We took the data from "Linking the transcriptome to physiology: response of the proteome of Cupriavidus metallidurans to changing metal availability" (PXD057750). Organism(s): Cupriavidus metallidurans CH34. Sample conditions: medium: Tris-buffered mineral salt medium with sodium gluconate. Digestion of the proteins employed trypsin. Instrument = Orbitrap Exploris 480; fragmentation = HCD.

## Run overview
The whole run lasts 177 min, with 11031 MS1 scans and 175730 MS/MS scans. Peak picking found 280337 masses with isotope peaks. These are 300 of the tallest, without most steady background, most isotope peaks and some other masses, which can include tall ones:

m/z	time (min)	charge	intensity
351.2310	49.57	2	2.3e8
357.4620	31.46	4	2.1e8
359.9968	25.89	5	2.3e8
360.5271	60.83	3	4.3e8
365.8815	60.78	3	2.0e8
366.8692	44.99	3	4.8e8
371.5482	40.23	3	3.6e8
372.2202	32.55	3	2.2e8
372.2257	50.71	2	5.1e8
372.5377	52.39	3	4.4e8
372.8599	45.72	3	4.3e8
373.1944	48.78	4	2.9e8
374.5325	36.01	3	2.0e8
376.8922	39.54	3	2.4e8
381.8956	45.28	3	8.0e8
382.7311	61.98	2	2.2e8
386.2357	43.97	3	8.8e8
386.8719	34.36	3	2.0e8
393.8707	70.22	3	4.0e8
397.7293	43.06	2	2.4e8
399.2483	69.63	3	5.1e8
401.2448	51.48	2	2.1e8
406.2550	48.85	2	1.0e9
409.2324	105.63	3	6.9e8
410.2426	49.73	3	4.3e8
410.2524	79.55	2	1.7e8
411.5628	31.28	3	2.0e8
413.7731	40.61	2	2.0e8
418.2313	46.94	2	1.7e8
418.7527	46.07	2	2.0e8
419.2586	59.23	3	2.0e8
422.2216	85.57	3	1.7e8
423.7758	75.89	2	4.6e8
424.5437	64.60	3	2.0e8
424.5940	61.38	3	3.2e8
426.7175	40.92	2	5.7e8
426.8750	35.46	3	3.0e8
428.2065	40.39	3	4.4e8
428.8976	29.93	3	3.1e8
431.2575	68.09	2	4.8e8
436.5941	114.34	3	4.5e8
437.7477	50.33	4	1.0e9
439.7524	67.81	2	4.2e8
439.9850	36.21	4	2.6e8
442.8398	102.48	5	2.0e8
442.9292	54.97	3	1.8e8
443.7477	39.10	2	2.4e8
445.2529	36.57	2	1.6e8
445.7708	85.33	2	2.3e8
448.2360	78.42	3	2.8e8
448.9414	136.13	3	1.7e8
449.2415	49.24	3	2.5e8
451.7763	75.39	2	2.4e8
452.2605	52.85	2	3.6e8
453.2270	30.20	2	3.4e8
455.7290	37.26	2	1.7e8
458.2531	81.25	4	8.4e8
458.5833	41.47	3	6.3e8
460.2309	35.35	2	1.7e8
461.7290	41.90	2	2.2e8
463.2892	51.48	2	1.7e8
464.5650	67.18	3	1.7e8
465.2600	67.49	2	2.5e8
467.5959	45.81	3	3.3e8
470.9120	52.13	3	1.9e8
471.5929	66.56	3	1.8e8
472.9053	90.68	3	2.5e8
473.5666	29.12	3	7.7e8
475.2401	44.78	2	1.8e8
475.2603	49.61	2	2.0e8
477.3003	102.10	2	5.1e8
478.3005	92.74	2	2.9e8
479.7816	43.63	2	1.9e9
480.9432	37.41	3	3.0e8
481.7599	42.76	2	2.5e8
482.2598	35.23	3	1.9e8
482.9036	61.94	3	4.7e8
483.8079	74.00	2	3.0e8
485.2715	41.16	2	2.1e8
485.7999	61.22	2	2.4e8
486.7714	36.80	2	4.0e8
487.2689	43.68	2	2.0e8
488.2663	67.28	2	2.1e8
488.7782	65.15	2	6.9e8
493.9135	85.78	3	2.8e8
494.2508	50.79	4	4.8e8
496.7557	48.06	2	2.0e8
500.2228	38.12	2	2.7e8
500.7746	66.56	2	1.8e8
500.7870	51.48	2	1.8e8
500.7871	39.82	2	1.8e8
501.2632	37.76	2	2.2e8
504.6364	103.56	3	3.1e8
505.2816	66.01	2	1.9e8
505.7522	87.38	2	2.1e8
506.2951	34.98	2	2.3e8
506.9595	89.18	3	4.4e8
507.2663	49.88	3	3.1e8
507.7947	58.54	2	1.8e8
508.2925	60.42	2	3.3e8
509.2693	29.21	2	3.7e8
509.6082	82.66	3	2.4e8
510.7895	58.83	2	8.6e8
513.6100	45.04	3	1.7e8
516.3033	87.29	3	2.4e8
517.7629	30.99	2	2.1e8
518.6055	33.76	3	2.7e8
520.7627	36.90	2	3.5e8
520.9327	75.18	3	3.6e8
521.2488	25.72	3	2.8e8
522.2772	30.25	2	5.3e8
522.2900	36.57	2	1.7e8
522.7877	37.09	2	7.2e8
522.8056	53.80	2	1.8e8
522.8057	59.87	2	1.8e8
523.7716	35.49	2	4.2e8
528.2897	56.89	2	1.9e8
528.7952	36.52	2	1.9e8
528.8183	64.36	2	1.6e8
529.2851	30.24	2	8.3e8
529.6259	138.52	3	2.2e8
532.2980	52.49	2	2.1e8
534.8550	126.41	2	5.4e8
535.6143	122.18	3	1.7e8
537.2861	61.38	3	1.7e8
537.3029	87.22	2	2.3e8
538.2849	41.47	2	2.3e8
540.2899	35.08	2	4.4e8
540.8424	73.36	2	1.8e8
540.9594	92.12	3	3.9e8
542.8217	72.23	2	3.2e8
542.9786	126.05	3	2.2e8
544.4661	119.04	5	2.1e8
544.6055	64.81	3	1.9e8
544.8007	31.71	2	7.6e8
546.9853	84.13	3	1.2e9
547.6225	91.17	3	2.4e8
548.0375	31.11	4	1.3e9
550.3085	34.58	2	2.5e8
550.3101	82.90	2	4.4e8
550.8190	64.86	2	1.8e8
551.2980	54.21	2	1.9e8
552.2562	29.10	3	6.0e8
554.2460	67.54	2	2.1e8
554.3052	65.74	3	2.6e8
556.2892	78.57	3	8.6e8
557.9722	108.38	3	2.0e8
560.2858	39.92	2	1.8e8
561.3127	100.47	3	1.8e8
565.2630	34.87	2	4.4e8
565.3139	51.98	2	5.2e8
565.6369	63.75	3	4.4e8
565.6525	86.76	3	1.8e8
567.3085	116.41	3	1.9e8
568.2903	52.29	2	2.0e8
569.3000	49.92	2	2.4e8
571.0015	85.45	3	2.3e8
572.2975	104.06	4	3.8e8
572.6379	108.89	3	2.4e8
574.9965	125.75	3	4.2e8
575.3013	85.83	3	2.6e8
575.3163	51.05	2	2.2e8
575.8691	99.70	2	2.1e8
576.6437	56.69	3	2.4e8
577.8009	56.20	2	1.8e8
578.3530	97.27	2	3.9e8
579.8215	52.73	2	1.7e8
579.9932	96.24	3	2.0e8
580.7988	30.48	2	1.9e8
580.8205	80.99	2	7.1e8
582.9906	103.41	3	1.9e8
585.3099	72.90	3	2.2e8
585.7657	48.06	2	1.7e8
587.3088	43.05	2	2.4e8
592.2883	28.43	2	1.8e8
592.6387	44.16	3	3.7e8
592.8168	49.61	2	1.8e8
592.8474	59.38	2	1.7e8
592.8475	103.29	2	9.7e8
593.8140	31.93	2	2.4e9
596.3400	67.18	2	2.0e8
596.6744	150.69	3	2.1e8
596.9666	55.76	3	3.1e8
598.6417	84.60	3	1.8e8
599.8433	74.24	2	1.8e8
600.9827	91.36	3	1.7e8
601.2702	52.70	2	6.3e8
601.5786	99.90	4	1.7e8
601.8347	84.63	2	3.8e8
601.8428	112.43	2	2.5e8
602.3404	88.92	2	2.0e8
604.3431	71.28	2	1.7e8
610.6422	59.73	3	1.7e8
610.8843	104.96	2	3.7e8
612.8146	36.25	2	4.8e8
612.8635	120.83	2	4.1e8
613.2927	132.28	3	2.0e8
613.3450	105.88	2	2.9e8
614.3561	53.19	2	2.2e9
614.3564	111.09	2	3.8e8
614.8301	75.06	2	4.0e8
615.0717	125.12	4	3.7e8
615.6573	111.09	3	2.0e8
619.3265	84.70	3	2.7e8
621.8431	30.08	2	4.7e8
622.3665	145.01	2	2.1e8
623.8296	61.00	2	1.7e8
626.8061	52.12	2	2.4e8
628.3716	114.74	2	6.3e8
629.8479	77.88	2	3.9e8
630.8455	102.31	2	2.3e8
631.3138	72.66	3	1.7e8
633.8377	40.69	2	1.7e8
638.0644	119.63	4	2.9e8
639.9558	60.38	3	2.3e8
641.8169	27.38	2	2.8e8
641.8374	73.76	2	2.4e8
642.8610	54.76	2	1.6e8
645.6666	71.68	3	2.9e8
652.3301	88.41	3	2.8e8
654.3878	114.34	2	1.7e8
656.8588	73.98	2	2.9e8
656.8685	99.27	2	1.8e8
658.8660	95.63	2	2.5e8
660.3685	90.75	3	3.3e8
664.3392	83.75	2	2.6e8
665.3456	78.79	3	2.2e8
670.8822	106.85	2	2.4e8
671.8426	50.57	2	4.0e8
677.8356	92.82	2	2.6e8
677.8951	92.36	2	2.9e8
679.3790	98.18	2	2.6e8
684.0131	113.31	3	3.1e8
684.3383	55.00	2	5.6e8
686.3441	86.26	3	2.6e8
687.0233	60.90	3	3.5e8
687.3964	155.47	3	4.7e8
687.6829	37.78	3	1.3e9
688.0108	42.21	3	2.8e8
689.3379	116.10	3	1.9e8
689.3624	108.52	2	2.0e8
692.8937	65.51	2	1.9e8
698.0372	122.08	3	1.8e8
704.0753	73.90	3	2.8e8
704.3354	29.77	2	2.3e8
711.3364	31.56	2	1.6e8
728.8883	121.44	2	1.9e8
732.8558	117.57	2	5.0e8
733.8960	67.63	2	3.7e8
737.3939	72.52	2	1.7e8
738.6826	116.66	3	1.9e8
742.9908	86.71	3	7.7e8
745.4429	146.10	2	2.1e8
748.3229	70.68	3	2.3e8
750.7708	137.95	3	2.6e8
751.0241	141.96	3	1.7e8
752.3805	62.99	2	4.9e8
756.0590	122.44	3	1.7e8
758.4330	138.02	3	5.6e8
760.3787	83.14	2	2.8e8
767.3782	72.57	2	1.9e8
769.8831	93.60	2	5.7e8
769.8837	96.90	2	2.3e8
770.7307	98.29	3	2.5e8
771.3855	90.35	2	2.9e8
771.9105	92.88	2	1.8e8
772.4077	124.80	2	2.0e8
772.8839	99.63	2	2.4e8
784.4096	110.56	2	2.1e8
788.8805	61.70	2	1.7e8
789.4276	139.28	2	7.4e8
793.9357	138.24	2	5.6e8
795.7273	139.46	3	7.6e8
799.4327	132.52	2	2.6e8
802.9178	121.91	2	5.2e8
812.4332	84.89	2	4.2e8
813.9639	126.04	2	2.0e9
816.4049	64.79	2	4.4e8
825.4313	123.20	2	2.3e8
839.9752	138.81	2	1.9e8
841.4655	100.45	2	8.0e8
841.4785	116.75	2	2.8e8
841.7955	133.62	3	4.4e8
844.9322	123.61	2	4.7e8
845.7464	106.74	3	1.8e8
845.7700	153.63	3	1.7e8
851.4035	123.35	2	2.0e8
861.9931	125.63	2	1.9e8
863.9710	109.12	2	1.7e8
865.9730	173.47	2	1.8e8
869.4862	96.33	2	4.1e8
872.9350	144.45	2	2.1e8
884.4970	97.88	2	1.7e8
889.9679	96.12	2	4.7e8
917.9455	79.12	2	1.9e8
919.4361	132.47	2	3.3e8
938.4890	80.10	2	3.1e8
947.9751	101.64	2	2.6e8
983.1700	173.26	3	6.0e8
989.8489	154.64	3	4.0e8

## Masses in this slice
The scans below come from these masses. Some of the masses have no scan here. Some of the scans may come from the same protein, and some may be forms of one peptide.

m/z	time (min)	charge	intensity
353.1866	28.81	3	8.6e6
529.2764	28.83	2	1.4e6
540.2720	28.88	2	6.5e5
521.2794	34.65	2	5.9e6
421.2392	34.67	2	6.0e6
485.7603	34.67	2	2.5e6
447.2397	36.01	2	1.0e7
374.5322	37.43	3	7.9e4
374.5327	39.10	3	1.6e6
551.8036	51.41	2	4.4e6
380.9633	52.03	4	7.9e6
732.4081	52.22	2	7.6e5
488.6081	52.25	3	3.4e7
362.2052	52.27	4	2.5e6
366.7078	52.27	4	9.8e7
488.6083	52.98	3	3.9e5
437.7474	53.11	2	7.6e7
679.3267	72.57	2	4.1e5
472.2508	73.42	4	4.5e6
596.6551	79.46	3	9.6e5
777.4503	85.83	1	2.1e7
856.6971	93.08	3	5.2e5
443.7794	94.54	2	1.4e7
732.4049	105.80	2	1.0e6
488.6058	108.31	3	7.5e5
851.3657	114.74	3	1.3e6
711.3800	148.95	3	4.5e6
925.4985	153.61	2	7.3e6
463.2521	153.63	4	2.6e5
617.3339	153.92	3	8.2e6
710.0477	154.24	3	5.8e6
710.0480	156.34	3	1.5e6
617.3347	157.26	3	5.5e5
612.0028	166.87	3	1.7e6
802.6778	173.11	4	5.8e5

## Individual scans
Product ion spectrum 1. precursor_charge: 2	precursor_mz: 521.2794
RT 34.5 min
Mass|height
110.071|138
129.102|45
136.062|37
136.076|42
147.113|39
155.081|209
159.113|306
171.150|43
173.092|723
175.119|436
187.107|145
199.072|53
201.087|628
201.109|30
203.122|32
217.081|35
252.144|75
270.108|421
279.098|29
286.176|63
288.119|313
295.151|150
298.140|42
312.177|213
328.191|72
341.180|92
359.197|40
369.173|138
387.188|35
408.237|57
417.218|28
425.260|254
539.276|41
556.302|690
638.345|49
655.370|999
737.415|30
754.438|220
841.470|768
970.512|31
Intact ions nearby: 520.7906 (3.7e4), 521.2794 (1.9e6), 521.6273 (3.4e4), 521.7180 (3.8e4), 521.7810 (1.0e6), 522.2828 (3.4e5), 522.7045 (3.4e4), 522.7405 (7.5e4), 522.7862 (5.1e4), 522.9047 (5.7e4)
Peak labels: {"175.119": "y1+", "312.177": "y2+", "425.260": "y3+", "556.302": "y4+", "655.370": "y5+", "328.191": "y5++", "754.438": "y6+", "841.470": "y7+", "970.512": "y8+", "201.087": "b2+", "288.119": "b3+", "387.188": "b4+", "295.151": "y2-NH3+", "408.237": "y3-NH3+", "539.276": "y4-NH3+", "638.345": "y5-NH3+", "737.415": "y6-NH3+", "270.108": "b3-H2O+", "369.173": "b4-H2O+", "173.092": "a2+", "159.113": "int. SV-CO", "187.107": "int. SV", "199.072": "int. ES-H2O", "217.081": "int. ES", "286.176": "int. SVV", "417.218": "int. SVVM", "110.071": "imm(H)"}
First choice: AESVVMIHR (99%)

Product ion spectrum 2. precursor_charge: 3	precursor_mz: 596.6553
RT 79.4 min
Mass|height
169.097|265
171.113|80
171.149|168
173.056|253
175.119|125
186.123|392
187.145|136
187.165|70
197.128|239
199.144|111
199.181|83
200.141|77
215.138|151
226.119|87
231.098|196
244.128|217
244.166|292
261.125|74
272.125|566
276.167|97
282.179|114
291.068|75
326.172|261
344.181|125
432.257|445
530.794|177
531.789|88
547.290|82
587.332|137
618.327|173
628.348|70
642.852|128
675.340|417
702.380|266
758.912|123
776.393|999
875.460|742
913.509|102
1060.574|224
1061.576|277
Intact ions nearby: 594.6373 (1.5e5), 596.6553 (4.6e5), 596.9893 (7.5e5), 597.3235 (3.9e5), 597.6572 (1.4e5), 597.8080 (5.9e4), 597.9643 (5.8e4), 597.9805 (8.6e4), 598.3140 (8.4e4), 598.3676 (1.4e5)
Peak labels: {"175.119": "y1+", "276.167": "y2+", "432.257": "y4+", "547.290": "y5+", "618.327": "y6+", "675.340": "y7+", "776.393": "y8+", "875.460": "y9+", "1060.574": "y10+", "530.794": "y10++", "587.332": "y11++", "702.380": "y13++", "758.912": "y14++", "173.056": "b2+", "272.125": "b3+", "913.509": "b8+", "642.852": "y12-H2O++", "244.128": "a3+", "187.145": "int. LT-CO", "197.128": "int. LT-H2O", "215.138": "int. LT", "231.098": "int. TE", "326.172": "int. LTE-H2O", "344.181": "int. LTE", "1061.576": "y10+ iso1"}
First choice: DGVLTEIK[+57.0215]VTGADGVTR (90%)

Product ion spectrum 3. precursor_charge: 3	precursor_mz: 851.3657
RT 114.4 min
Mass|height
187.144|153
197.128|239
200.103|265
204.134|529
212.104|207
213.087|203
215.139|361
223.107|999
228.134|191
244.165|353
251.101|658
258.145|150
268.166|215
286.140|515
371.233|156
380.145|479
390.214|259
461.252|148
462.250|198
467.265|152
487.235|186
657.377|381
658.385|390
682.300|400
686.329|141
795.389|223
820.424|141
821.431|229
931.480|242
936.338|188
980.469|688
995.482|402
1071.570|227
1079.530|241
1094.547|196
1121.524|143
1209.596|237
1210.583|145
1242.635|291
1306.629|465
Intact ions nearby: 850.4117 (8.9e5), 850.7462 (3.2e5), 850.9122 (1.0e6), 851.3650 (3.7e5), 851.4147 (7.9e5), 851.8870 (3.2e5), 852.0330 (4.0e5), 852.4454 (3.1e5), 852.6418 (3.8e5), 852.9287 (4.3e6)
Peak labels: {"682.300": "y6+", "795.389": "y7+", "980.469": "y9+", "1079.530": "y10+", "1210.583": "y11+", "936.338": "b7+", "258.145": "y2-H2O+", "215.139": "a2+", "228.134": "int. IGG"}
First choice: ELC[+57.0215]EQM[+15.9949]EMQFMVGQIGGYEEK (80%); alternatively ELC[+57.0215]EQMEM[+15.9949]QFMVGQIGGYEEK (5%)

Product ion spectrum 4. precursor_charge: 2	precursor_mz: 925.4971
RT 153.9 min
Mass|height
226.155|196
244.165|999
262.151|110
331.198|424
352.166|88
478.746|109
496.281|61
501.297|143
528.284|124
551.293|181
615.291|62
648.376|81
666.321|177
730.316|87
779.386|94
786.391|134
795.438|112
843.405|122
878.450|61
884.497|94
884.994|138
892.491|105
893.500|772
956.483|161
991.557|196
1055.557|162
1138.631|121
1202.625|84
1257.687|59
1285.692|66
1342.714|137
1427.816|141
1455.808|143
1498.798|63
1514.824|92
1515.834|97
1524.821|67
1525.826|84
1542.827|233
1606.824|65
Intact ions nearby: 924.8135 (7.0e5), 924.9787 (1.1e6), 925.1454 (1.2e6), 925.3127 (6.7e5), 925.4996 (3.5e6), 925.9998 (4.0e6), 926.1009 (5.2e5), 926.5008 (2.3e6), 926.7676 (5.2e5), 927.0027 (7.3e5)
Peak labels: {"244.165": "y2+", "331.198": "y3+", "501.297": "y5+", "648.376": "y6+", "795.438": "y7+", "615.291": "b5+", "730.316": "b6+", "843.405": "b7+", "956.483": "b8+", "478.746": "b8++", "1055.557": "b9+", "528.284": "b9++", "1202.625": "b10+", "1606.824": "b14+", "226.155": "y2-H2O+", "551.293": "b5-CH4SO+", "666.321": "b6-CH4SO+", "892.491": "b8-CH4SO+", "991.557": "b9-CH4SO+", "1138.631": "b10-CH4SO+", "1285.692": "b11-CH4SO+", "1342.714": "b12-CH4SO+", "1542.827": "b14-CH4SO+", "893.500": "precursor-CH4SO++", "352.166": "int. FFG"}
First choice: RM[+15.9949]PVDDILVFFGLSPK (99%)

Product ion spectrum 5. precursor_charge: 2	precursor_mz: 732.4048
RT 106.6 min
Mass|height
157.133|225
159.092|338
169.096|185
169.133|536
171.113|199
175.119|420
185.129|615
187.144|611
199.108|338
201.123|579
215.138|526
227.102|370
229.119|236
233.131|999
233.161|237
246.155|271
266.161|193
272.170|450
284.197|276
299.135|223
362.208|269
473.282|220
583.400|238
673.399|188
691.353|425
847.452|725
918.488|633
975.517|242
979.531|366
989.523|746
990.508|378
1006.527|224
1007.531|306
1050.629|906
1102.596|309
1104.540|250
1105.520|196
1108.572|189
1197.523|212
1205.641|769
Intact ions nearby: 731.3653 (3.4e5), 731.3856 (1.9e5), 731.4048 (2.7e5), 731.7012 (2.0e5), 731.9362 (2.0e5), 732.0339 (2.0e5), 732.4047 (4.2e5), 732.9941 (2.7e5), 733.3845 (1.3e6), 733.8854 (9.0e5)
Peak labels: {"175.119": "y1+", "272.170": "y2+", "691.353": "y6+", "847.452": "y8+", "918.488": "y9+", "989.523": "y10+", "1102.596": "y11+", "215.138": "b2+", "362.208": "b3+", "187.144": "a2+"}
First choice: TIFIAAGVGSFQPR (99%)

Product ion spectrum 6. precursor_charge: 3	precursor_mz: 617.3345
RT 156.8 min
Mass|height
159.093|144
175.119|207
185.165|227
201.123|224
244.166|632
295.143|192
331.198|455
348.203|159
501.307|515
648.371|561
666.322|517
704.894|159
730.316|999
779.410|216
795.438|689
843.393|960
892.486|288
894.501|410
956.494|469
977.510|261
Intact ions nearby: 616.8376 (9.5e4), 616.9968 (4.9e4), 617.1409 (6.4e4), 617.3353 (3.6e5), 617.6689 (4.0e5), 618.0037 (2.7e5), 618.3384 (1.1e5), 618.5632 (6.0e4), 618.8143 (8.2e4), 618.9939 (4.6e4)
Same neutral mass as scan 4, in a different charge state, but 3 min later. The peaks in common include that scan's b6+, b7+, b8+, y2+, y3+, y5+, y6+ and y7+.
Peak labels: {"244.166": "y2+", "331.198": "y3+", "501.307": "y5+", "648.371": "y6+", "795.438": "y7+", "894.501": "y8+", "730.316": "b6+", "843.393": "b7+", "956.494": "b8+", "666.322": "b6-CH4SO+", "892.486": "b8-CH4SO+", "201.123": "int. LS", "295.143": "int. FF"}
First choice: RM[+15.9949]PVDDILVFFGLSPK (99%)

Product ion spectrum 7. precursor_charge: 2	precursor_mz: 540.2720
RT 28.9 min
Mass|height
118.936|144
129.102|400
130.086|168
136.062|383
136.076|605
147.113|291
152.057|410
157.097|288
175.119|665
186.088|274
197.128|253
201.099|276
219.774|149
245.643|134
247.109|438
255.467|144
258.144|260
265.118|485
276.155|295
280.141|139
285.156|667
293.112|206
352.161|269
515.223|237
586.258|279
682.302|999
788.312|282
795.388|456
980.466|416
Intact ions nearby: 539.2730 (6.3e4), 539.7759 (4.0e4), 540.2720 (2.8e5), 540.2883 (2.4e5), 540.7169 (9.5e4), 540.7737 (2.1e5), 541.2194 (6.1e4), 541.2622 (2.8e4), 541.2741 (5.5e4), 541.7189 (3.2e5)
Peak labels: {"147.113": "y1+", "276.155": "y2+", "682.302": "y6+", "795.388": "y7+", "980.466": "y9+", "157.097": "b2+", "285.156": "b3+", "130.086": "y1-NH3+", "258.144": "y2-H2O+", "129.102": "a2+", "186.088": "int. GQ", "265.118": "int. YE-CO", "293.112": "int. YE", "136.076": "imm(Y)"}
First choice: VGQIGGYEEK (99%)

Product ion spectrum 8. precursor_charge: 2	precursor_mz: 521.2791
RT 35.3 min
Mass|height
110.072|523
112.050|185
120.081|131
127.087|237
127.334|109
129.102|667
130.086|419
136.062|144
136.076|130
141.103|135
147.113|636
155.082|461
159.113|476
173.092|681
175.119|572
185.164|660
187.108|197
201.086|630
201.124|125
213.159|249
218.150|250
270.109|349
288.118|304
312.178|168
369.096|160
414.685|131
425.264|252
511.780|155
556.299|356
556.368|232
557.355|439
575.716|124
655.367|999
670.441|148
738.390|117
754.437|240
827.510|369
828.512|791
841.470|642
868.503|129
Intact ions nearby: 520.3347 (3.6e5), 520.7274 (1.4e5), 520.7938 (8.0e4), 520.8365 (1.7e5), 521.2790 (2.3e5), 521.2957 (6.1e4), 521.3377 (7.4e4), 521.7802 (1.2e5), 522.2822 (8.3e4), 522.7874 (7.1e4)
The same precursor as scan 1. The peaks in common include that scan's b3+, y1+, y2+, y3+, y4+, y5+, y6+ and y7+.
Peak labels: {"175.119": "y1+", "312.178": "y2+", "425.264": "y3+", "556.299": "y4+", "655.367": "y5+", "754.437": "y6+", "841.470": "y7+", "201.086": "b2+", "288.118": "b3+", "270.109": "b3-H2O+", "173.092": "a2+", "159.113": "int. SV-CO", "187.108": "int. SV", "110.072": "imm(H)"}
First choice: AESVVMIHR (99%)

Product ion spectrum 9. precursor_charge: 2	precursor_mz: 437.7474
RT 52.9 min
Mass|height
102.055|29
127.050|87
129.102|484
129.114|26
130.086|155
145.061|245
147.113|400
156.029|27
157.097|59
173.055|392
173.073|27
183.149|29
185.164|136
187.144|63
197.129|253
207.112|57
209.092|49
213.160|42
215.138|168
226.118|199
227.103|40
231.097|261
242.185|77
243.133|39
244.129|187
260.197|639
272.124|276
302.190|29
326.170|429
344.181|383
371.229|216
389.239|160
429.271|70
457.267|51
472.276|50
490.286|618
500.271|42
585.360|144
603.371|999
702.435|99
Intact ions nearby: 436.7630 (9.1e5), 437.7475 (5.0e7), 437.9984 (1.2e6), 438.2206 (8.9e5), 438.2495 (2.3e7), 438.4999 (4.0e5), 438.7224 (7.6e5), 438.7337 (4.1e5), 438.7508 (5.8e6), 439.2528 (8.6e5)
Against scan 2, the neutral mass is about 913.46 Da lighter. The peaks in common include scan 2's b2+ and b3+. Moved by the same mass: scan 2's y10+ to 147.113 (y1+ here).
Peak labels: {"147.113": "y1+", "260.197": "y2+", "389.239": "y3+", "490.286": "y4+", "603.371": "y5+", "302.190": "y5++", "702.435": "y6+", "173.055": "b2+", "272.124": "b3+", "129.102": "y1-H2O+", "130.086": "y1-NH3+", "242.185": "y2-H2O+", "371.229": "y3-H2O+", "472.276": "y4-H2O+", "585.360": "y5-H2O+", "145.061": "a2+", "244.129": "a3+", "157.097": "int. GV", "185.164": "int. VL-CO", "187.144": "int. LT-CO", "197.129": "int. LT-H2O", "213.160": "int. VL", "215.138": "int. LT", "231.097": "int. TE", "243.133": "int. EI", "326.170": "int. LTE-H2O", "344.181": "int. LTE", "457.267": "int. LTEI", "102.055": "imm(E)"}
First choice: DGVLTEIK (99%)

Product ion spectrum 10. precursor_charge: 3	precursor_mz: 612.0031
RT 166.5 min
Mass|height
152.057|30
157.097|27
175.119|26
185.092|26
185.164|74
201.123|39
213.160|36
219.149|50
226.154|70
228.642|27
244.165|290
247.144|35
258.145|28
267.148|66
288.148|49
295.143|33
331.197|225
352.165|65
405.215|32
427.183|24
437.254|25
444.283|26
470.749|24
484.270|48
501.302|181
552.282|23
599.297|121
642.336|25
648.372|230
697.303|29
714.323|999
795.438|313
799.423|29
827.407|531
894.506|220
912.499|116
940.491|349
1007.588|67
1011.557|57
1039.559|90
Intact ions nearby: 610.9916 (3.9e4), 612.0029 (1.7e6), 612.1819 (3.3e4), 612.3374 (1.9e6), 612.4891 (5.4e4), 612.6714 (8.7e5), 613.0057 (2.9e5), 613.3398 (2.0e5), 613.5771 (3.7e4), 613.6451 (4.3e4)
Against scan 4, this peptide measures about 15.99 Da lighter. Shared peaks include that scan's y2+, y3+, y5+, y6+ and y7+. Shifted by that mass, divided by the ion's charge: scan 4's b5+ to 599.297, b6+ to 714.323, b7+ to 827.407, b8+ to 940.491, b8++ to 470.749.
Peak labels: {"244.165": "y2+", "331.197": "y3+", "444.283": "y4+", "501.302": "y5+", "648.372": "y6+", "795.438": "y7+", "894.506": "y8+", "1007.588": "y9+", "288.148": "b2+", "484.270": "b4+", "599.297": "b5+", "714.323": "b6+", "827.407": "b7+", "940.491": "b8+", "470.749": "b8++", "1039.559": "b9+", "226.154": "y2-H2O+", "157.097": "y3-H2O++", "697.303": "b6-NH3+", "912.499": "a8+", "1011.557": "a9+", "185.092": "int. SP", "185.164": "int. LV-CO", "201.123": "int. LS", "213.160": "int. LV", "219.149": "int. VF-CO", "247.144": "int. VF", "258.145": "int. GLS", "267.148": "int. FF-CO", "295.143": "int. FF", "352.165": "int. FFG", "405.215": "int. FGLS", "427.183": "int. PVDD"}
First choice: RMPVDDILVFFGLSPK (99%)

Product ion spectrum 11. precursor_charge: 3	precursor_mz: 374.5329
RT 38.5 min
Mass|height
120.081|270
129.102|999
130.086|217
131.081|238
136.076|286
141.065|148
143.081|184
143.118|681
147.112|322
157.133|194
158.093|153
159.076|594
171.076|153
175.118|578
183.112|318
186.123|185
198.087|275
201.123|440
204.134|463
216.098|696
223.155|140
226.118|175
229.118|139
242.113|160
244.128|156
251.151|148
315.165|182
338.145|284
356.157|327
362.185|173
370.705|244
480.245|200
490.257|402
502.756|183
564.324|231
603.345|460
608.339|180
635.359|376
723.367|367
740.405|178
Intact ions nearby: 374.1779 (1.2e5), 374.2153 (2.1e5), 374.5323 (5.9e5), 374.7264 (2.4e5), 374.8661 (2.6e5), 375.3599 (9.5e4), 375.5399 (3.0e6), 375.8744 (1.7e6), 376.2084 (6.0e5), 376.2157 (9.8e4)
Peak labels: {"147.112": "y1+", "204.134": "y2+", "480.245": "y4+", "608.339": "y5+", "723.367": "y6+", "362.185": "y6++", "229.118": "b2+", "129.102": "y1-H2O+", "130.086": "y1-NH3+", "186.123": "y2-H2O+", "315.165": "y3-H2O+", "502.756": "y9-H2O++", "201.123": "a2+", "120.081": "imm(F)"}
First choice: VEGIDKFEGK (99%)

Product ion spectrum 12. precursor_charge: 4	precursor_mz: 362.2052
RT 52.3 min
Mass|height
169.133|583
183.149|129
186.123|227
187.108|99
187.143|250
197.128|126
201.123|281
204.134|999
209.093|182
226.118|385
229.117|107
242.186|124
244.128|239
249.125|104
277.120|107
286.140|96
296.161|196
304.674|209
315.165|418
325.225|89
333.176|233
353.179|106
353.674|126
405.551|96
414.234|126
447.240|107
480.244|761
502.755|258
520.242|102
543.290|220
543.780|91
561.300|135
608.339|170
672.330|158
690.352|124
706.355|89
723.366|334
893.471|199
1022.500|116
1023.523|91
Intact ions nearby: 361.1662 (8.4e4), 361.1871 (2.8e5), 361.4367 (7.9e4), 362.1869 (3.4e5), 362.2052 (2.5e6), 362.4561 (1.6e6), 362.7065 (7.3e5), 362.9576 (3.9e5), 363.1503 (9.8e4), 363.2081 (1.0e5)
Relative to scan 11, this peptide measures about 324.21 Da heavier. The peaks in common include scan 11's y2+, y4+, y5+ and y6+.
Peak labels: {"204.134": "y2+", "333.176": "y3+", "480.244": "y4+", "608.339": "y5+", "304.674": "y5++", "723.366": "y6+", "893.471": "y8+", "447.240": "y8++", "561.300": "y10++", "197.128": "b2+", "325.225": "b3+", "186.123": "y2-H2O+", "187.108": "y2-NH3+", "315.165": "y3-H2O+", "296.161": "y5-NH3++", "353.179": "y6-H2O++", "353.674": "y6-NH3++", "502.755": "y9-H2O++", "169.133": "a2+", "201.123": "int. VE-CO", "229.117": "int. VE", "242.186": "int. LK", "244.128": "int. DK", "249.125": "int. FE-CO", "277.120": "int. FE", "286.140": "int. VEG", "414.234": "int. KVEG", "520.242": "int. DKFE"}
First choice: T[-18.0106]LKVEGIDKFEGK (80%); alternatively TLKVE[-18.0106]GIDKFEGK (5%)

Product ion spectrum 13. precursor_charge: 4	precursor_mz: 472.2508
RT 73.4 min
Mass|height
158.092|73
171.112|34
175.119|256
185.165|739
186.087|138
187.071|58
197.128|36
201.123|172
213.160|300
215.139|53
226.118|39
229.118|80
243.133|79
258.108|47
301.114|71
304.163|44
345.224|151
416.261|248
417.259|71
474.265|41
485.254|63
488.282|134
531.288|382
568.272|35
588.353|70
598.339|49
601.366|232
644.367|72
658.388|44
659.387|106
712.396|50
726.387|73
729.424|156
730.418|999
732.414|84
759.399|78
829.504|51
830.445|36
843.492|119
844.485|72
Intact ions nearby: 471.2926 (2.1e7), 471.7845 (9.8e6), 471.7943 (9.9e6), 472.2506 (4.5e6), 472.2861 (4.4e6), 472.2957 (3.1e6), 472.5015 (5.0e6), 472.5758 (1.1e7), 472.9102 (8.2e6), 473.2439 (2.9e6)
Peak labels: {"175.119": "y1+", "485.254": "y3+", "243.133": "y3++", "598.339": "y4+", "726.387": "y5+", "229.118": "b2+", "158.092": "y1-NH3+", "201.123": "a2+"}
First choice: VEGIDKFEGK[+57.0215]QLFYR (20%); alternatively VEGIDK[+57.0215]FEGKQLFYR (15%)

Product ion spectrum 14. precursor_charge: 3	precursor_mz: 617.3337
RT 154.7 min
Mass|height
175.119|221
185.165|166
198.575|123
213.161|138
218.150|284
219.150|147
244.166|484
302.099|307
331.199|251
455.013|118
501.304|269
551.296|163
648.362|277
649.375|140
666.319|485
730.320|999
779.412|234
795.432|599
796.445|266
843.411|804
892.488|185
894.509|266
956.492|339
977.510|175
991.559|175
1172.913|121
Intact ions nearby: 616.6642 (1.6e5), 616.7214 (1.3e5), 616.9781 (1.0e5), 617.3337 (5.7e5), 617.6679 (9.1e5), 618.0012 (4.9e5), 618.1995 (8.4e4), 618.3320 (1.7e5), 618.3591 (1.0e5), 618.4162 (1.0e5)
Same neutral mass as scan 4, at another charge. Shared peaks include that scan's b6+, b7+, b8+, y2+, y3+, y5+, y6+ and y7+.
Peak labels: {"244.166": "y2+", "331.199": "y3+", "501.304": "y5+", "648.362": "y6+", "795.432": "y7+", "894.509": "y8+", "730.320": "b6+", "843.411": "b7+", "956.492": "b8+", "551.296": "b5-CH4SO+", "666.319": "b6-CH4SO+", "892.488": "b8-CH4SO+", "991.559": "b9-CH4SO+", "185.165": "int. LV-CO", "213.161": "int. LV"}
First choice: RM[+15.9949]PVDDILVFFGLSPK (99%)

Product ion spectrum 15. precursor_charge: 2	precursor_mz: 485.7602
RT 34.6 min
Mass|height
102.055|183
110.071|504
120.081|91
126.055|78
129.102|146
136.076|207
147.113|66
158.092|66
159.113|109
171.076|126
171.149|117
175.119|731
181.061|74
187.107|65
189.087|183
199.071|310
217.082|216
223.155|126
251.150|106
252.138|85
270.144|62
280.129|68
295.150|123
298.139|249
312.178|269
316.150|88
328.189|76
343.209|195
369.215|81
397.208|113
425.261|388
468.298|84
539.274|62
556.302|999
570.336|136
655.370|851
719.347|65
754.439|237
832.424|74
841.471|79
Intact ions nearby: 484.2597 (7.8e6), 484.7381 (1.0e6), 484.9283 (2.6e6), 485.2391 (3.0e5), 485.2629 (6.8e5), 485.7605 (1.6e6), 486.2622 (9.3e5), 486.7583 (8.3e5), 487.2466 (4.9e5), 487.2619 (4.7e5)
Compared with scan 8, this peptide measures about 71.04 Da lighter. The two peak together, so the shorter may have broken off the longer in the ion source. Recurring here: that scan's y1+, y2+, y3+, y4+, y5+, y6+ and y7+. Moved by the same mass: that scan's b3+ to 217.082 (b2+ here).
Peak labels: {"175.119": "y1+", "312.178": "y2+", "425.261": "y3+", "556.302": "y4+", "655.370": "y5+", "328.189": "y5++", "754.439": "y6+", "841.471": "y7+", "217.082": "b2+", "316.150": "b3+", "158.092": "y1-NH3+", "295.150": "y2-NH3+", "539.274": "y4-NH3+", "270.144": "y4-NH3++", "199.071": "b2-H2O+", "298.139": "b3-H2O+", "397.208": "b4-H2O+", "102.055": "a1+", "189.087": "a2+", "159.113": "int. SV-CO", "187.107": "int. SV", "223.155": "int. IH-CO", "251.150": "int. IH", "110.071": "imm(H)"}
First choice: ESVVMIHR (99%)

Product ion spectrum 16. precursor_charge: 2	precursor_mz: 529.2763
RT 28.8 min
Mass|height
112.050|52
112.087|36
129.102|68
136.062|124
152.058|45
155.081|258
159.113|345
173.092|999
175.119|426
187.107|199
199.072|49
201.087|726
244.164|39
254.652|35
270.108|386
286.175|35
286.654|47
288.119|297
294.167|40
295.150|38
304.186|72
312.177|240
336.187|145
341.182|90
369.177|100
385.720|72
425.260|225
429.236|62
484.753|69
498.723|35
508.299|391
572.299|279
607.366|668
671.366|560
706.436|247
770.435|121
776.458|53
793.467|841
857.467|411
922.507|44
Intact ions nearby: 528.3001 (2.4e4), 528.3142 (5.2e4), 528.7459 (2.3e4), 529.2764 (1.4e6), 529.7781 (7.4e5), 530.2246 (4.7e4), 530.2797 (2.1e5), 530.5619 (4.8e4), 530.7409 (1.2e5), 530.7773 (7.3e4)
Compared with scan 1, this peptide measures about 15.99 Da heavier. Recurring here: that scan's b2+, b3+, y1+, y2+ and y3+. Shifted by that mass, divided by the ion's charge: scan 1's y4+ to 572.299, y5+ to 671.366, y5++ to 336.187, y6+ to 770.435, y7+ to 857.467.
Peak labels: {"175.119": "y1+", "312.177": "y2+", "425.260": "y3+", "572.299": "y4+", "286.654": "y4++", "671.366": "y5+", "336.187": "y5++", "770.435": "y6+", "385.720": "y6++", "857.467": "y7+", "429.236": "y7++", "201.087": "b2+", "288.119": "b3+", "294.167": "y2-H2O+", "295.150": "y2-NH3+", "508.299": "y4-CH4SO+", "254.652": "y4-CH4SO++", "607.366": "y5-CH4SO+", "304.186": "y5-CH4SO++", "706.436": "y6-CH4SO+", "793.467": "y7-CH4SO+", "922.507": "y8-CH4SO+", "484.753": "y8-H2O++", "270.108": "b3-H2O+", "369.177": "b4-H2O+", "173.092": "a2+", "159.113": "int. SV-CO", "187.107": "int. SV", "286.175": "int. SVV", "112.087": "imm(R-NH3)"}
First choice: AESVVM[+15.9949]IHR (99%)

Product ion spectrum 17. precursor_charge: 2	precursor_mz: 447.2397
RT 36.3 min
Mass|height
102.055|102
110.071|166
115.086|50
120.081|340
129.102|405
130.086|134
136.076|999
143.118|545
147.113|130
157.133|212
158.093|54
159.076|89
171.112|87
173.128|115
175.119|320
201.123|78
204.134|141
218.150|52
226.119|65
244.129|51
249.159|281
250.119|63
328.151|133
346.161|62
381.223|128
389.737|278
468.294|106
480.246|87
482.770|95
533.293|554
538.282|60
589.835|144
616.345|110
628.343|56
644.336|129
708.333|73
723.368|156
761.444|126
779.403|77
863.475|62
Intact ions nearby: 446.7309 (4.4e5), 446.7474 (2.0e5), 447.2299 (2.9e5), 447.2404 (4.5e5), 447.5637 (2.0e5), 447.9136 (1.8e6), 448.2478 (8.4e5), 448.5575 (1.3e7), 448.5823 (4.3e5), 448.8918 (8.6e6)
Compared with scan 11, the neutral mass is about 228.11 Da lighter. The peaks in common include that scan's y1+, y2+, y4+ and y6+.
Peak labels: {"147.113": "y1+", "204.134": "y2+", "480.246": "y4+", "723.368": "y6+", "171.112": "b2+", "129.102": "y1-H2O+", "130.086": "y1-NH3+", "143.118": "a2+", "102.055": "imm(E)", "120.081": "imm(F)"}
First choice: GIDKFEGK (70%)

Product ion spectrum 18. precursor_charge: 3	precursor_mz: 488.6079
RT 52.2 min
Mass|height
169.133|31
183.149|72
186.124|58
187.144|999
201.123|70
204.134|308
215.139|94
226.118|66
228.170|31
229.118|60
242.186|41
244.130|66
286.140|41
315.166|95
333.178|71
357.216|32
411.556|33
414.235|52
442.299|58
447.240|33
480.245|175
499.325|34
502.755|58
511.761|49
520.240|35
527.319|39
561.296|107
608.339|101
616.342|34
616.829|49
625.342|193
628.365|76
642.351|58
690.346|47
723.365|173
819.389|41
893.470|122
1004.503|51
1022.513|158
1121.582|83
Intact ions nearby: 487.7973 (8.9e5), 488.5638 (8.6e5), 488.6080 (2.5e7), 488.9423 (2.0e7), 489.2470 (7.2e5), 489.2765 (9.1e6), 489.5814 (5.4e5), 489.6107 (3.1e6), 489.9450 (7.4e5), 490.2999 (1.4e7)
Relative to scan 11, this peptide measures about 342.22 Da heavier. Recurring here: scan 11's y2+, y4+, y5+ and y6+.
Peak labels: {"204.134": "y2+", "333.178": "y3+", "480.245": "y4+", "608.339": "y5+", "723.365": "y6+", "893.470": "y8+", "447.240": "y8++", "1022.513": "y9+", "511.761": "y9++", "1121.582": "y10+", "561.296": "y10++", "625.342": "y11++", "215.139": "b2+", "442.299": "b4+", "628.365": "b6+", "186.124": "y2-H2O+", "315.166": "y3-H2O+", "1004.503": "y9-H2O+", "502.755": "y9-H2O++", "616.342": "y11-H2O++", "616.829": "y11-NH3++", "187.144": "a2+", "201.123": "int. VE-CO", "228.170": "int. KV", "229.118": "int. VE", "242.186": "int. LK", "244.130": "int. DK", "286.140": "int. VEG", "414.235": "int. KVEG", "520.240": "int. DKFE"}
First choice: TLKVEGIDKFEGK (99%)

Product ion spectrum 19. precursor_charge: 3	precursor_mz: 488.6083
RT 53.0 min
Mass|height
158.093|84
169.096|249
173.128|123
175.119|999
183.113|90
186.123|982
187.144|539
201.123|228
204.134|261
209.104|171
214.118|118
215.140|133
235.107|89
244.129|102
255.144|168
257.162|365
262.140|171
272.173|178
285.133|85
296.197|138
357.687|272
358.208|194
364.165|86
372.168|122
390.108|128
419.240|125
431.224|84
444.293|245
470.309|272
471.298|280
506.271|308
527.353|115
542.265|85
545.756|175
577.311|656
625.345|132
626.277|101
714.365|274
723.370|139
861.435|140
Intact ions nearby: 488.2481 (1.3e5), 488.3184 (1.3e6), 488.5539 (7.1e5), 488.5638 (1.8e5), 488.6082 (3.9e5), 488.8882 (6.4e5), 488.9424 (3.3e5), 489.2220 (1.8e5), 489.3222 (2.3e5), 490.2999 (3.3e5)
The same precursor as scan 18. Recurring here: that scan's b2+, y2+, y6+ and y11++.
Peak labels: {"204.134": "y2+", "723.370": "y6+", "625.345": "y11++", "215.140": "b2+", "186.123": "y2-H2O+", "187.144": "a2+"}
First choice: TLKVEGIDKFEGK (90%)
Probably mixed in: NVC[+57.0215]GGDFHASFPR, 3+, precursor 488.55. Ions: y1+ 175.119, b2+ 214.118, y2+ 272.173, y3+ 419.240, y4+ 506.271, y5+ 577.311, y6+ 714.365, y7+ 861.435

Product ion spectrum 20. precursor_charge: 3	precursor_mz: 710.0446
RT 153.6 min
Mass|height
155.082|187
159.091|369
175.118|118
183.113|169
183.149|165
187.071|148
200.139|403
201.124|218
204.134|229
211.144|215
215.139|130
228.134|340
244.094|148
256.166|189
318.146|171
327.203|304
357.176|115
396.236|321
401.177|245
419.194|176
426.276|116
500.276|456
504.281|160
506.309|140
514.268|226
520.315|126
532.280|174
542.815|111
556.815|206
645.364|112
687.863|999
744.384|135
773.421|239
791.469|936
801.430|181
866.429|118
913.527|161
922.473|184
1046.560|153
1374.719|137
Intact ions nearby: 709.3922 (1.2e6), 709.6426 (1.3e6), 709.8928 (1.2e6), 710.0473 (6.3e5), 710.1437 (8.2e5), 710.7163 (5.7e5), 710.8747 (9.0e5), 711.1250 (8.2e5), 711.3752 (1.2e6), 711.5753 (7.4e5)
Peak labels: {"204.134": "y2+", "1046.560": "y9+", "228.134": "b2+", "327.203": "b3+", "426.276": "b4+", "913.527": "y8-H2O+", "200.139": "a2+", "159.091": "imm(W)"}
First choice: NLVVVGGGDSALDWTLDLVGK (90%)
Probably mixed in: AALLHIQHDLFDLGGELSIPGYTLLK, 4+, precursor 709.39. Ions: b3+ 256.166, b5+ 506.309, y7+ 791.469, b12+ 1374.719

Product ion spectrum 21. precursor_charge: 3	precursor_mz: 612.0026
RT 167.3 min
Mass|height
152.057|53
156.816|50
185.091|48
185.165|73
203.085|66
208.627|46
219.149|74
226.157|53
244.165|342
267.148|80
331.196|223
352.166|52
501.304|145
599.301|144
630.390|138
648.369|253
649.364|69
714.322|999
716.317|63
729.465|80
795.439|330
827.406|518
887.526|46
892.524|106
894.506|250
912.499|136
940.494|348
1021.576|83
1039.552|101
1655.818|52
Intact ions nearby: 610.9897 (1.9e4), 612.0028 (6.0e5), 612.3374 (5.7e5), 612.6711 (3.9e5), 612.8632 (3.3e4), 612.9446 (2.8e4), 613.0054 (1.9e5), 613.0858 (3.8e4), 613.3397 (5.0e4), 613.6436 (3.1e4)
Same precursor as scan 10. Recurring here: that scan's b8+, b9+, y2+, y3+, y5+, y6+, y7+ and y8+.
Peak labels: {"244.165": "y2+", "331.196": "y3+", "501.304": "y5+", "648.369": "y6+", "795.439": "y7+", "894.506": "y8+", "599.301": "b5+", "714.322": "b6+", "827.406": "b7+", "940.494": "b8+", "1039.552": "b9+", "226.157": "y2-H2O+", "912.499": "a8+", "185.091": "int. SP", "352.166": "int. FFG"}
First choice: RMPVDDILVFFGLSPK (99%)

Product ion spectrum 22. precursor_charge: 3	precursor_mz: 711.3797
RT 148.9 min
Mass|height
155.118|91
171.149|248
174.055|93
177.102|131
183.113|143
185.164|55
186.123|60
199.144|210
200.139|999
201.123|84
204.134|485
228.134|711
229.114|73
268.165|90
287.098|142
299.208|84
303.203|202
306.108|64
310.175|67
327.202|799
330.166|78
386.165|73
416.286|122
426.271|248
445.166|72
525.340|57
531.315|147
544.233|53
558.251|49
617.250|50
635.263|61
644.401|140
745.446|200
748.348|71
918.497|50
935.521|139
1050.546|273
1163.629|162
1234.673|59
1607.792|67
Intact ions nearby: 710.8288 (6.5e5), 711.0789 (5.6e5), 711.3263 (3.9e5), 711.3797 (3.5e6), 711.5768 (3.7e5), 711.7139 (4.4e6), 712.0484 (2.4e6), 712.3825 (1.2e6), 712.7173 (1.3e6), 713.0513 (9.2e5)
Compared with scan 20, this peptide measures about 4.01 Da heavier. Recurring here: that scan's b2+, b3+, b4+ and y2+. Shifted by that mass: scan 20's y9+ to 1050.546.
Peak labels: {"204.134": "y2+", "303.203": "y3+", "416.286": "y4+", "531.315": "y5+", "644.401": "y6+", "745.446": "y7+", "935.521": "y8+", "1050.546": "y9+", "1163.629": "y10+", "1234.673": "y11+", "1607.792": "y16+", "228.134": "b2+", "327.202": "b3+", "426.271": "b4+", "525.340": "b5+", "186.123": "y2-H2O+", "918.497": "y8-NH3+", "310.175": "b3-NH3+", "200.139": "a2+", "299.208": "a3+", "171.149": "int. VV-CO", "199.144": "int. VV", "287.098": "int. GGGD", "306.108": "int. DW[+3.9949]", "330.166": "int. TLD"}
First choice: NLVVVGGGDSALDW[+3.9949]TLDLVGK (90%)

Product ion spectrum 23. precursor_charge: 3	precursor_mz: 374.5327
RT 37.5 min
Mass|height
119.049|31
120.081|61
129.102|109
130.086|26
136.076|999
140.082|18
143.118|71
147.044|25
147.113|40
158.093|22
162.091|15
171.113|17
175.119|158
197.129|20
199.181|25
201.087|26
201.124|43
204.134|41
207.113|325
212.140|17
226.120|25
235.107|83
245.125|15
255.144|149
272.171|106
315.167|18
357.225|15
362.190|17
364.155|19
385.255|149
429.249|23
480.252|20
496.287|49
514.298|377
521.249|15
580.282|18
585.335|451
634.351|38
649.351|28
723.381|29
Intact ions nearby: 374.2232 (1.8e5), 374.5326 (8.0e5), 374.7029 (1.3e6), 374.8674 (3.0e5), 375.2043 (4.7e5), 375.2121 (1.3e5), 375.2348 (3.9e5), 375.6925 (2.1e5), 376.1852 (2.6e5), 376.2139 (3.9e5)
The same precursor as scan 11. The peaks in common include that scan's y1+, y2+, y4+, y6+ and y6++.
Peak labels: {"147.113": "y1+", "204.134": "y2+", "480.252": "y4+", "723.381": "y6+", "362.190": "y6++", "129.102": "y1-H2O+", "130.086": "y1-NH3+", "315.167": "y3-H2O+", "201.124": "a2+", "120.081": "imm(F)"}
First choice: VEGIDKFEGK (90%)

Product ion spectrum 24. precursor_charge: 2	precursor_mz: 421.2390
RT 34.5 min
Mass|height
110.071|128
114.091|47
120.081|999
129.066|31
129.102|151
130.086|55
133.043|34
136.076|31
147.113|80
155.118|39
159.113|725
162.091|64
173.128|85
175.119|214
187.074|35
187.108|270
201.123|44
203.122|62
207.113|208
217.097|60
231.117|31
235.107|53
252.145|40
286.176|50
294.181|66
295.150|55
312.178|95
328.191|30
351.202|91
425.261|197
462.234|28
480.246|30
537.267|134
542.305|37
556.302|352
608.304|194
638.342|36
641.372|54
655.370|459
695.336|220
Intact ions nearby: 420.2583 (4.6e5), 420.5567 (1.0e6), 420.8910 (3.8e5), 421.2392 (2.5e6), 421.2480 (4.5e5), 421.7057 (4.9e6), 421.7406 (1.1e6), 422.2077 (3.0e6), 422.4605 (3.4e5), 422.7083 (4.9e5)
Against scan 15, the neutral mass is about 129.04 Da lighter. The two peak together, so the shorter may have broken off the longer in the ion source. Recurring here: scan 15's y1+, y2+, y3+, y4+, y5+ and y5++. Shifted by that mass: that scan's b3+ to 187.108 (b2+ here).
Peak labels: {"175.119": "y1+", "312.178": "y2+", "425.261": "y3+", "556.302": "y4+", "655.370": "y5+", "328.191": "y5++", "187.108": "b2+", "286.176": "b3+", "295.150": "y2-NH3+", "638.342": "y5-NH3+", "159.113": "a2+", "203.122": "int. VM-CO", "231.117": "int. VM", "110.071": "imm(H)"}
First choice: SVVMIHR (99%)

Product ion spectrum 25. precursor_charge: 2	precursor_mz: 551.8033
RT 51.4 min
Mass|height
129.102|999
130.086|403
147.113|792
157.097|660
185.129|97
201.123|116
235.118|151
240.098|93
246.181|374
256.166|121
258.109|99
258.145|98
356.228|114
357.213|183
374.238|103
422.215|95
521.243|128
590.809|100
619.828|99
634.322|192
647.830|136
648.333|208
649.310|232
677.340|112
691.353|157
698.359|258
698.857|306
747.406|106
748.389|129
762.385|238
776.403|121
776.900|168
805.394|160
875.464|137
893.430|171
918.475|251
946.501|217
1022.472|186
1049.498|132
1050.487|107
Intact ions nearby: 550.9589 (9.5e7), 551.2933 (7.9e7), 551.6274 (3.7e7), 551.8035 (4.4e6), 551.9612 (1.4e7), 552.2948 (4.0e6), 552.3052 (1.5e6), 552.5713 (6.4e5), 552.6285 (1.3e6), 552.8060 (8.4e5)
Peak labels: {"691.353": "y6+", "918.475": "y9+", "185.129": "b2+", "256.166": "b3+"}
First choice: IAAGVGSFQPR (70%)

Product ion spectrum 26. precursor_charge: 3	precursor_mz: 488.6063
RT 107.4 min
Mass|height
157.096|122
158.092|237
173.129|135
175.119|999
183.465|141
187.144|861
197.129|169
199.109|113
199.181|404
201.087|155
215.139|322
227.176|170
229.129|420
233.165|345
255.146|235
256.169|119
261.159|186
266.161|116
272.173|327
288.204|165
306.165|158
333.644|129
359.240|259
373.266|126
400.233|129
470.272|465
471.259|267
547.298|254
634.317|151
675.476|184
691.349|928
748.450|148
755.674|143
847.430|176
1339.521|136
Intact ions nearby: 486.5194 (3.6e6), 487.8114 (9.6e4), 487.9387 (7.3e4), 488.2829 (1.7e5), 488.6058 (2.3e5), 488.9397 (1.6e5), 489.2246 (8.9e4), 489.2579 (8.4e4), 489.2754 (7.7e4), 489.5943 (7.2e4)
Same neutral mass as scan 5, in a different charge state. Shared peaks include that scan's b2+, y1+, y2+ and y6+.
Peak labels: {"175.119": "y1+", "272.173": "y2+", "400.233": "y3+", "547.298": "y4+", "691.349": "y6+", "847.430": "y8+", "215.139": "b2+", "158.092": "y1-NH3+", "255.146": "y2-NH3+", "197.129": "b2-H2O+", "187.144": "a2+", "157.096": "int. GV", "233.165": "int. IF-CO", "261.159": "int. IF"}
First choice: TIFIAAGVGSFQPR (99%)

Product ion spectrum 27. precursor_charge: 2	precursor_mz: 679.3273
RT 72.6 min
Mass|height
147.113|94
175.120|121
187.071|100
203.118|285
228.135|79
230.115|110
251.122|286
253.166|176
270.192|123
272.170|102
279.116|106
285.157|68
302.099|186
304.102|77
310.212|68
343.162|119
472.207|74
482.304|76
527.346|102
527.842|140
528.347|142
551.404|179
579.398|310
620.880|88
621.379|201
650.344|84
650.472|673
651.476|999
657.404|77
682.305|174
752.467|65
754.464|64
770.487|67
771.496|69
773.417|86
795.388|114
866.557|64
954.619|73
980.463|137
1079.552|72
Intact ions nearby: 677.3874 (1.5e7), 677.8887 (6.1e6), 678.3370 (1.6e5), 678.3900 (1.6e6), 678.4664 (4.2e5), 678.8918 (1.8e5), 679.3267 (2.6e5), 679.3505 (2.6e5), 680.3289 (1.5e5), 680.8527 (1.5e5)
Against scan 7, this peptide measures about 278.11 Da heavier. Recurring here: that scan's y1+, y6+, y7+ and y9+.
Peak labels: {"147.113": "y1+", "682.305": "y6+", "795.388": "y7+", "980.463": "y9+", "279.116": "b2+", "251.122": "a2+"}
First choice: FMVGQIGGYEEK (90%)

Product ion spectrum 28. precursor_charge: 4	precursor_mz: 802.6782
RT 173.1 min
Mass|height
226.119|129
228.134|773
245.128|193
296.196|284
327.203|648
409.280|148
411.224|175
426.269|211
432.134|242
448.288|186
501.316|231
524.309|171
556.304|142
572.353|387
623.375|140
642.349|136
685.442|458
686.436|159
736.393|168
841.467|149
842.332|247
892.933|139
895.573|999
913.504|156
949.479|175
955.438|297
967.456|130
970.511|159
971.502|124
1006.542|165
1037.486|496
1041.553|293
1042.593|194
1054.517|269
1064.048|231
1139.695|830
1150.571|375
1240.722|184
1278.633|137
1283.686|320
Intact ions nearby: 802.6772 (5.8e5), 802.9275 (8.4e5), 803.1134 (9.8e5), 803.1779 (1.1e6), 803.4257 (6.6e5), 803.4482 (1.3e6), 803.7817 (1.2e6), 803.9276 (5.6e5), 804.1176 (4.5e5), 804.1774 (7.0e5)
Peak labels: {"556.304": "y4+", "841.467": "y7+", "970.511": "y8+", "1041.553": "y9+", "1283.686": "y11+", "642.349": "y11++", "228.134": "b2+", "327.203": "b3+", "426.269": "b4+"}
First choice: NLVVVGGGDSALDWTLDLVGK[+57.0215]AESVVMIHR (40%)

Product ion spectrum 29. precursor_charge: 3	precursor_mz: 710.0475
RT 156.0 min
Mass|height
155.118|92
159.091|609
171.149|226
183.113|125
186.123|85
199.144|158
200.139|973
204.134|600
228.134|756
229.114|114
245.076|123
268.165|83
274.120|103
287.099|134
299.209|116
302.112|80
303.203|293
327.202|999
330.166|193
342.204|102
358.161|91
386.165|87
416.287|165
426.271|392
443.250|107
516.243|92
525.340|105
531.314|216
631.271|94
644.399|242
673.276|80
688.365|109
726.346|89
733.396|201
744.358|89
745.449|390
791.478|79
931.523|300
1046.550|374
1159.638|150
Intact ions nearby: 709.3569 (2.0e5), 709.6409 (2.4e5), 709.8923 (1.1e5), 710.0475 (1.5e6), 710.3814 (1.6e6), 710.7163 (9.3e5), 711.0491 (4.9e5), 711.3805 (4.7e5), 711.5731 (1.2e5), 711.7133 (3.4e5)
Same precursor as scan 20, but 2 min later. The peaks in common include scan 20's b2+, b3+, b4+, y2+ and y9+.
Peak labels: {"204.134": "y2+", "303.203": "y3+", "416.287": "y4+", "531.314": "y5+", "644.399": "y6+", "745.449": "y7+", "931.523": "y8+", "1046.550": "y9+", "1159.638": "y10+", "228.134": "b2+", "327.202": "b3+", "426.271": "b4+", "525.340": "b5+", "186.123": "y2-H2O+", "200.139": "a2+", "299.209": "a3+", "171.149": "int. VV-CO", "199.144": "int. VV", "274.120": "int. DW-CO", "287.099": "int. GGGD", "302.112": "int. DW", "330.166": "int. TLD", "342.204": "int. LDL", "443.250": "int. TLDL", "516.243": "int. LDWT", "159.091": "imm(W)"}
First choice: NLVVVGGGDSALDWTLDLVGK (99%)

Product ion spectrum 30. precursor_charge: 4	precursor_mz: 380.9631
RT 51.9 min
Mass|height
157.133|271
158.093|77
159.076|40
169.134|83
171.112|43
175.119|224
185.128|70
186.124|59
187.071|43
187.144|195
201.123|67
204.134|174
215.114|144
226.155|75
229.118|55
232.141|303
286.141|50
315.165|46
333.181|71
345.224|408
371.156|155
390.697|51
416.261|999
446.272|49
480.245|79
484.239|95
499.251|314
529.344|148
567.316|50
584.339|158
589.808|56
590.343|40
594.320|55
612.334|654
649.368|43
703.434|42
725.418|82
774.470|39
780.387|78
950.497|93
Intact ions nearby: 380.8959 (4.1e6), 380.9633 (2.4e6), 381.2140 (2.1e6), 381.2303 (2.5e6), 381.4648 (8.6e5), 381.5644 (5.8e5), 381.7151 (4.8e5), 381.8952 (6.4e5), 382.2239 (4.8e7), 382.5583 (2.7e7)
Peak labels: {"204.134": "y2+", "333.181": "y3+", "480.245": "y4+", "780.387": "y6+", "390.697": "y6++", "950.497": "y8+", "589.808": "y10++", "186.124": "y2-H2O+", "315.165": "y3-H2O+", "187.144": "a2+"}
First choice: TLKVEGIDK[+57.0215]FEGK (40%)

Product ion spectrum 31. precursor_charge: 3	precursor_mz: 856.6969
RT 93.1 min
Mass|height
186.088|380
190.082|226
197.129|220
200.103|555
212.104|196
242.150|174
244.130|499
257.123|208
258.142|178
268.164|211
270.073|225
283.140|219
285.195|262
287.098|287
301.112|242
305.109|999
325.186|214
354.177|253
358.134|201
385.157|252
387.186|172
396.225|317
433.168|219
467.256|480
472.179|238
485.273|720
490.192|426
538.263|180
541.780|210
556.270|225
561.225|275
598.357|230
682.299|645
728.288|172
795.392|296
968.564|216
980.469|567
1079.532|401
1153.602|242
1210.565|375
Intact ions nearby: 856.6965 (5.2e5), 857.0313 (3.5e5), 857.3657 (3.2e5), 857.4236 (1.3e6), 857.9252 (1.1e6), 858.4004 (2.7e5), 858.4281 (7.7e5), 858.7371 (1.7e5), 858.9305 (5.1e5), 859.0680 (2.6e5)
Against scan 27, the neutral mass is about 1210.43 Da heavier. Recurring here: scan 27's y6+, y7+ and y9+.
Peak labels: {"682.299": "y6+", "795.392": "y7+", "980.469": "y9+", "1079.532": "y10+", "1210.565": "y11+", "258.142": "y2-H2O+", "387.186": "y3-H2O+", "385.157": "b3-H2O+"}
First choice: ELC[+57.0215]EQM[+15.9949]EM[+15.9949]QFMVGQIGGYEEK (80%)

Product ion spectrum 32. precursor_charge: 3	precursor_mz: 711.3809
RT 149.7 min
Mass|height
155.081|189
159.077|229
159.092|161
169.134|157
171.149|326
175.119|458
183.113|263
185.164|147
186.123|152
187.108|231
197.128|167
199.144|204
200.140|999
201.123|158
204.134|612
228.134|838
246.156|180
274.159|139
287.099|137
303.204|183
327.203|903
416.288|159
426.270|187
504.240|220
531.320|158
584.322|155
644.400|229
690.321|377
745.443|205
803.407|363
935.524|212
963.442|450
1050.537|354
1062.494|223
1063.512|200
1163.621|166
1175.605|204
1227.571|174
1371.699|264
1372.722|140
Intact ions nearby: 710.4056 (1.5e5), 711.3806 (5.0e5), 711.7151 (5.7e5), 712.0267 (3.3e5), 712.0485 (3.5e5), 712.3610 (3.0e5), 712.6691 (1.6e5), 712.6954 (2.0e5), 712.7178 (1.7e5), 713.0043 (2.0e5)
The same precursor as scan 22. Shared peaks include that scan's y3+, y4+, y5+, y6+, y7+, y8+, y9+ and y10+.
Peak labels: {"204.134": "y2+", "303.204": "y3+", "416.288": "y4+", "531.320": "y5+", "644.400": "y6+", "745.443": "y7+", "935.524": "y8+", "1050.537": "y9+", "1163.621": "y10+", "228.134": "b2+", "327.203": "b3+", "426.270": "b4+", "186.123": "y2-H2O+", "187.108": "y2-NH3+", "200.140": "a2+", "159.077": "int. SA", "171.149": "int. VV-CO", "199.144": "int. VV", "287.099": "int. GGGD", "159.092": "imm(W)"}
First choice: NLVVVGGGDSALDW[+3.9949]TLDLVGK (90%)

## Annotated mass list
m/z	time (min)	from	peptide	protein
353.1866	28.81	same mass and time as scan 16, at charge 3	AESVVM[+15.9949]IHR	Rmet_2452
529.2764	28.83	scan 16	AESVVM[+15.9949]IHR	Rmet_2452
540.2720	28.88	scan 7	VGQIGGYEEK	Rmet_2452
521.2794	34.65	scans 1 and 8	AESVVMIHR	Rmet_2452
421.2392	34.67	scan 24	SVVMIHR	Rmet_2452
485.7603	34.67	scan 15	ESVVMIHR	Rmet_2452
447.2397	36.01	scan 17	GIDKFEGK (uncertain)	Rmet_2452, if the peptide is right
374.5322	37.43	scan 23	VEGIDKFEGK	Rmet_2452
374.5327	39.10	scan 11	VEGIDKFEGK	Rmet_2452
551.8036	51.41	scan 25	IAAGVGSFQPR (uncertain)	Rmet_2452, if the peptide is right
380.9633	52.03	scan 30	TLKVEGIDK[+57.0215]FEGK (only a guess)	Rmet_2452, if the peptide is right
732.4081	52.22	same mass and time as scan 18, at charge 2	TLKVEGIDKFEGK	Rmet_2452
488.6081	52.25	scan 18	TLKVEGIDKFEGK	Rmet_2452
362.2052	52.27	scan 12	T[-18.0106]LKVEGIDKFEGK (site uncertain)	Rmet_2452
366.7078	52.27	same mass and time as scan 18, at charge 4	TLKVEGIDKFEGK	Rmet_2452
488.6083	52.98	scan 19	TLKVEGIDKFEGK	Rmet_2452
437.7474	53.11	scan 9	DGVLTEIK	Rmet_2452
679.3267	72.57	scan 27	FMVGQIGGYEEK	Rmet_2452
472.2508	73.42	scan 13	VEGIDKFEGK[+57.0215]QLFYR (only a guess)	Rmet_2452, if the peptide is right
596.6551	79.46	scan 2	DGVLTEIK[+57.0215]VTGADGVTR	Rmet_2452
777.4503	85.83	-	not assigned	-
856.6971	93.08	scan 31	ELC[+57.0215]EQM[+15.9949]EM[+15.9949]QFMVGQIGGYEEK (uncertain)	Rmet_2452, if the peptide is right
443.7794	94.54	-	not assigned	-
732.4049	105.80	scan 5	TIFIAAGVGSFQPR	Rmet_2452
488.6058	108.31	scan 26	TIFIAAGVGSFQPR	Rmet_2452
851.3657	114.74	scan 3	ELC[+57.0215]EQM[+15.9949]EMQFMVGQIGGYEEK (site uncertain)	Rmet_2452
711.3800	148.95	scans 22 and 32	NLVVVGGGDSALDW[+3.9949]TLDLVGK	Rmet_2452
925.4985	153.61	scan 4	RM[+15.9949]PVDDILVFFGLSPK	Rmet_2452
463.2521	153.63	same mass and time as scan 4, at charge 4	RM[+15.9949]PVDDILVFFGLSPK	Rmet_2452
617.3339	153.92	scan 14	RM[+15.9949]PVDDILVFFGLSPK	Rmet_2452
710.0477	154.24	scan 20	NLVVVGGGDSALDWTLDLVGK	Rmet_2452
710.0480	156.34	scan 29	NLVVVGGGDSALDWTLDLVGK	Rmet_2452
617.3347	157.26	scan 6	RM[+15.9949]PVDDILVFFGLSPK	Rmet_2452
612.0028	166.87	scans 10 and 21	RMPVDDILVFFGLSPK	Rmet_2452
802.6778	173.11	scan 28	NLVVVGGGDSALDWTLDLVGK[+57.0215]AESVVMIHR (only a guess)	Rmet_2452, if the peptide is right

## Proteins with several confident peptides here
- Scans 1, 2, 3, 4, 5, 6, 7, 8, 9, 10, 11, 12, 14, 15, 16, 18, 19, 20, 21, 22, 23, 24, 26, 27, 29 and 32: 13 peptides of Ferredoxin--NADP reductase 2 (Rmet_2452, Q1LKJ7). These scans cover residues 134-160, 176-205 and 221-274 of its 367 residues. Scans 13, 17, 25, 28, 30 and 31 may belong here too.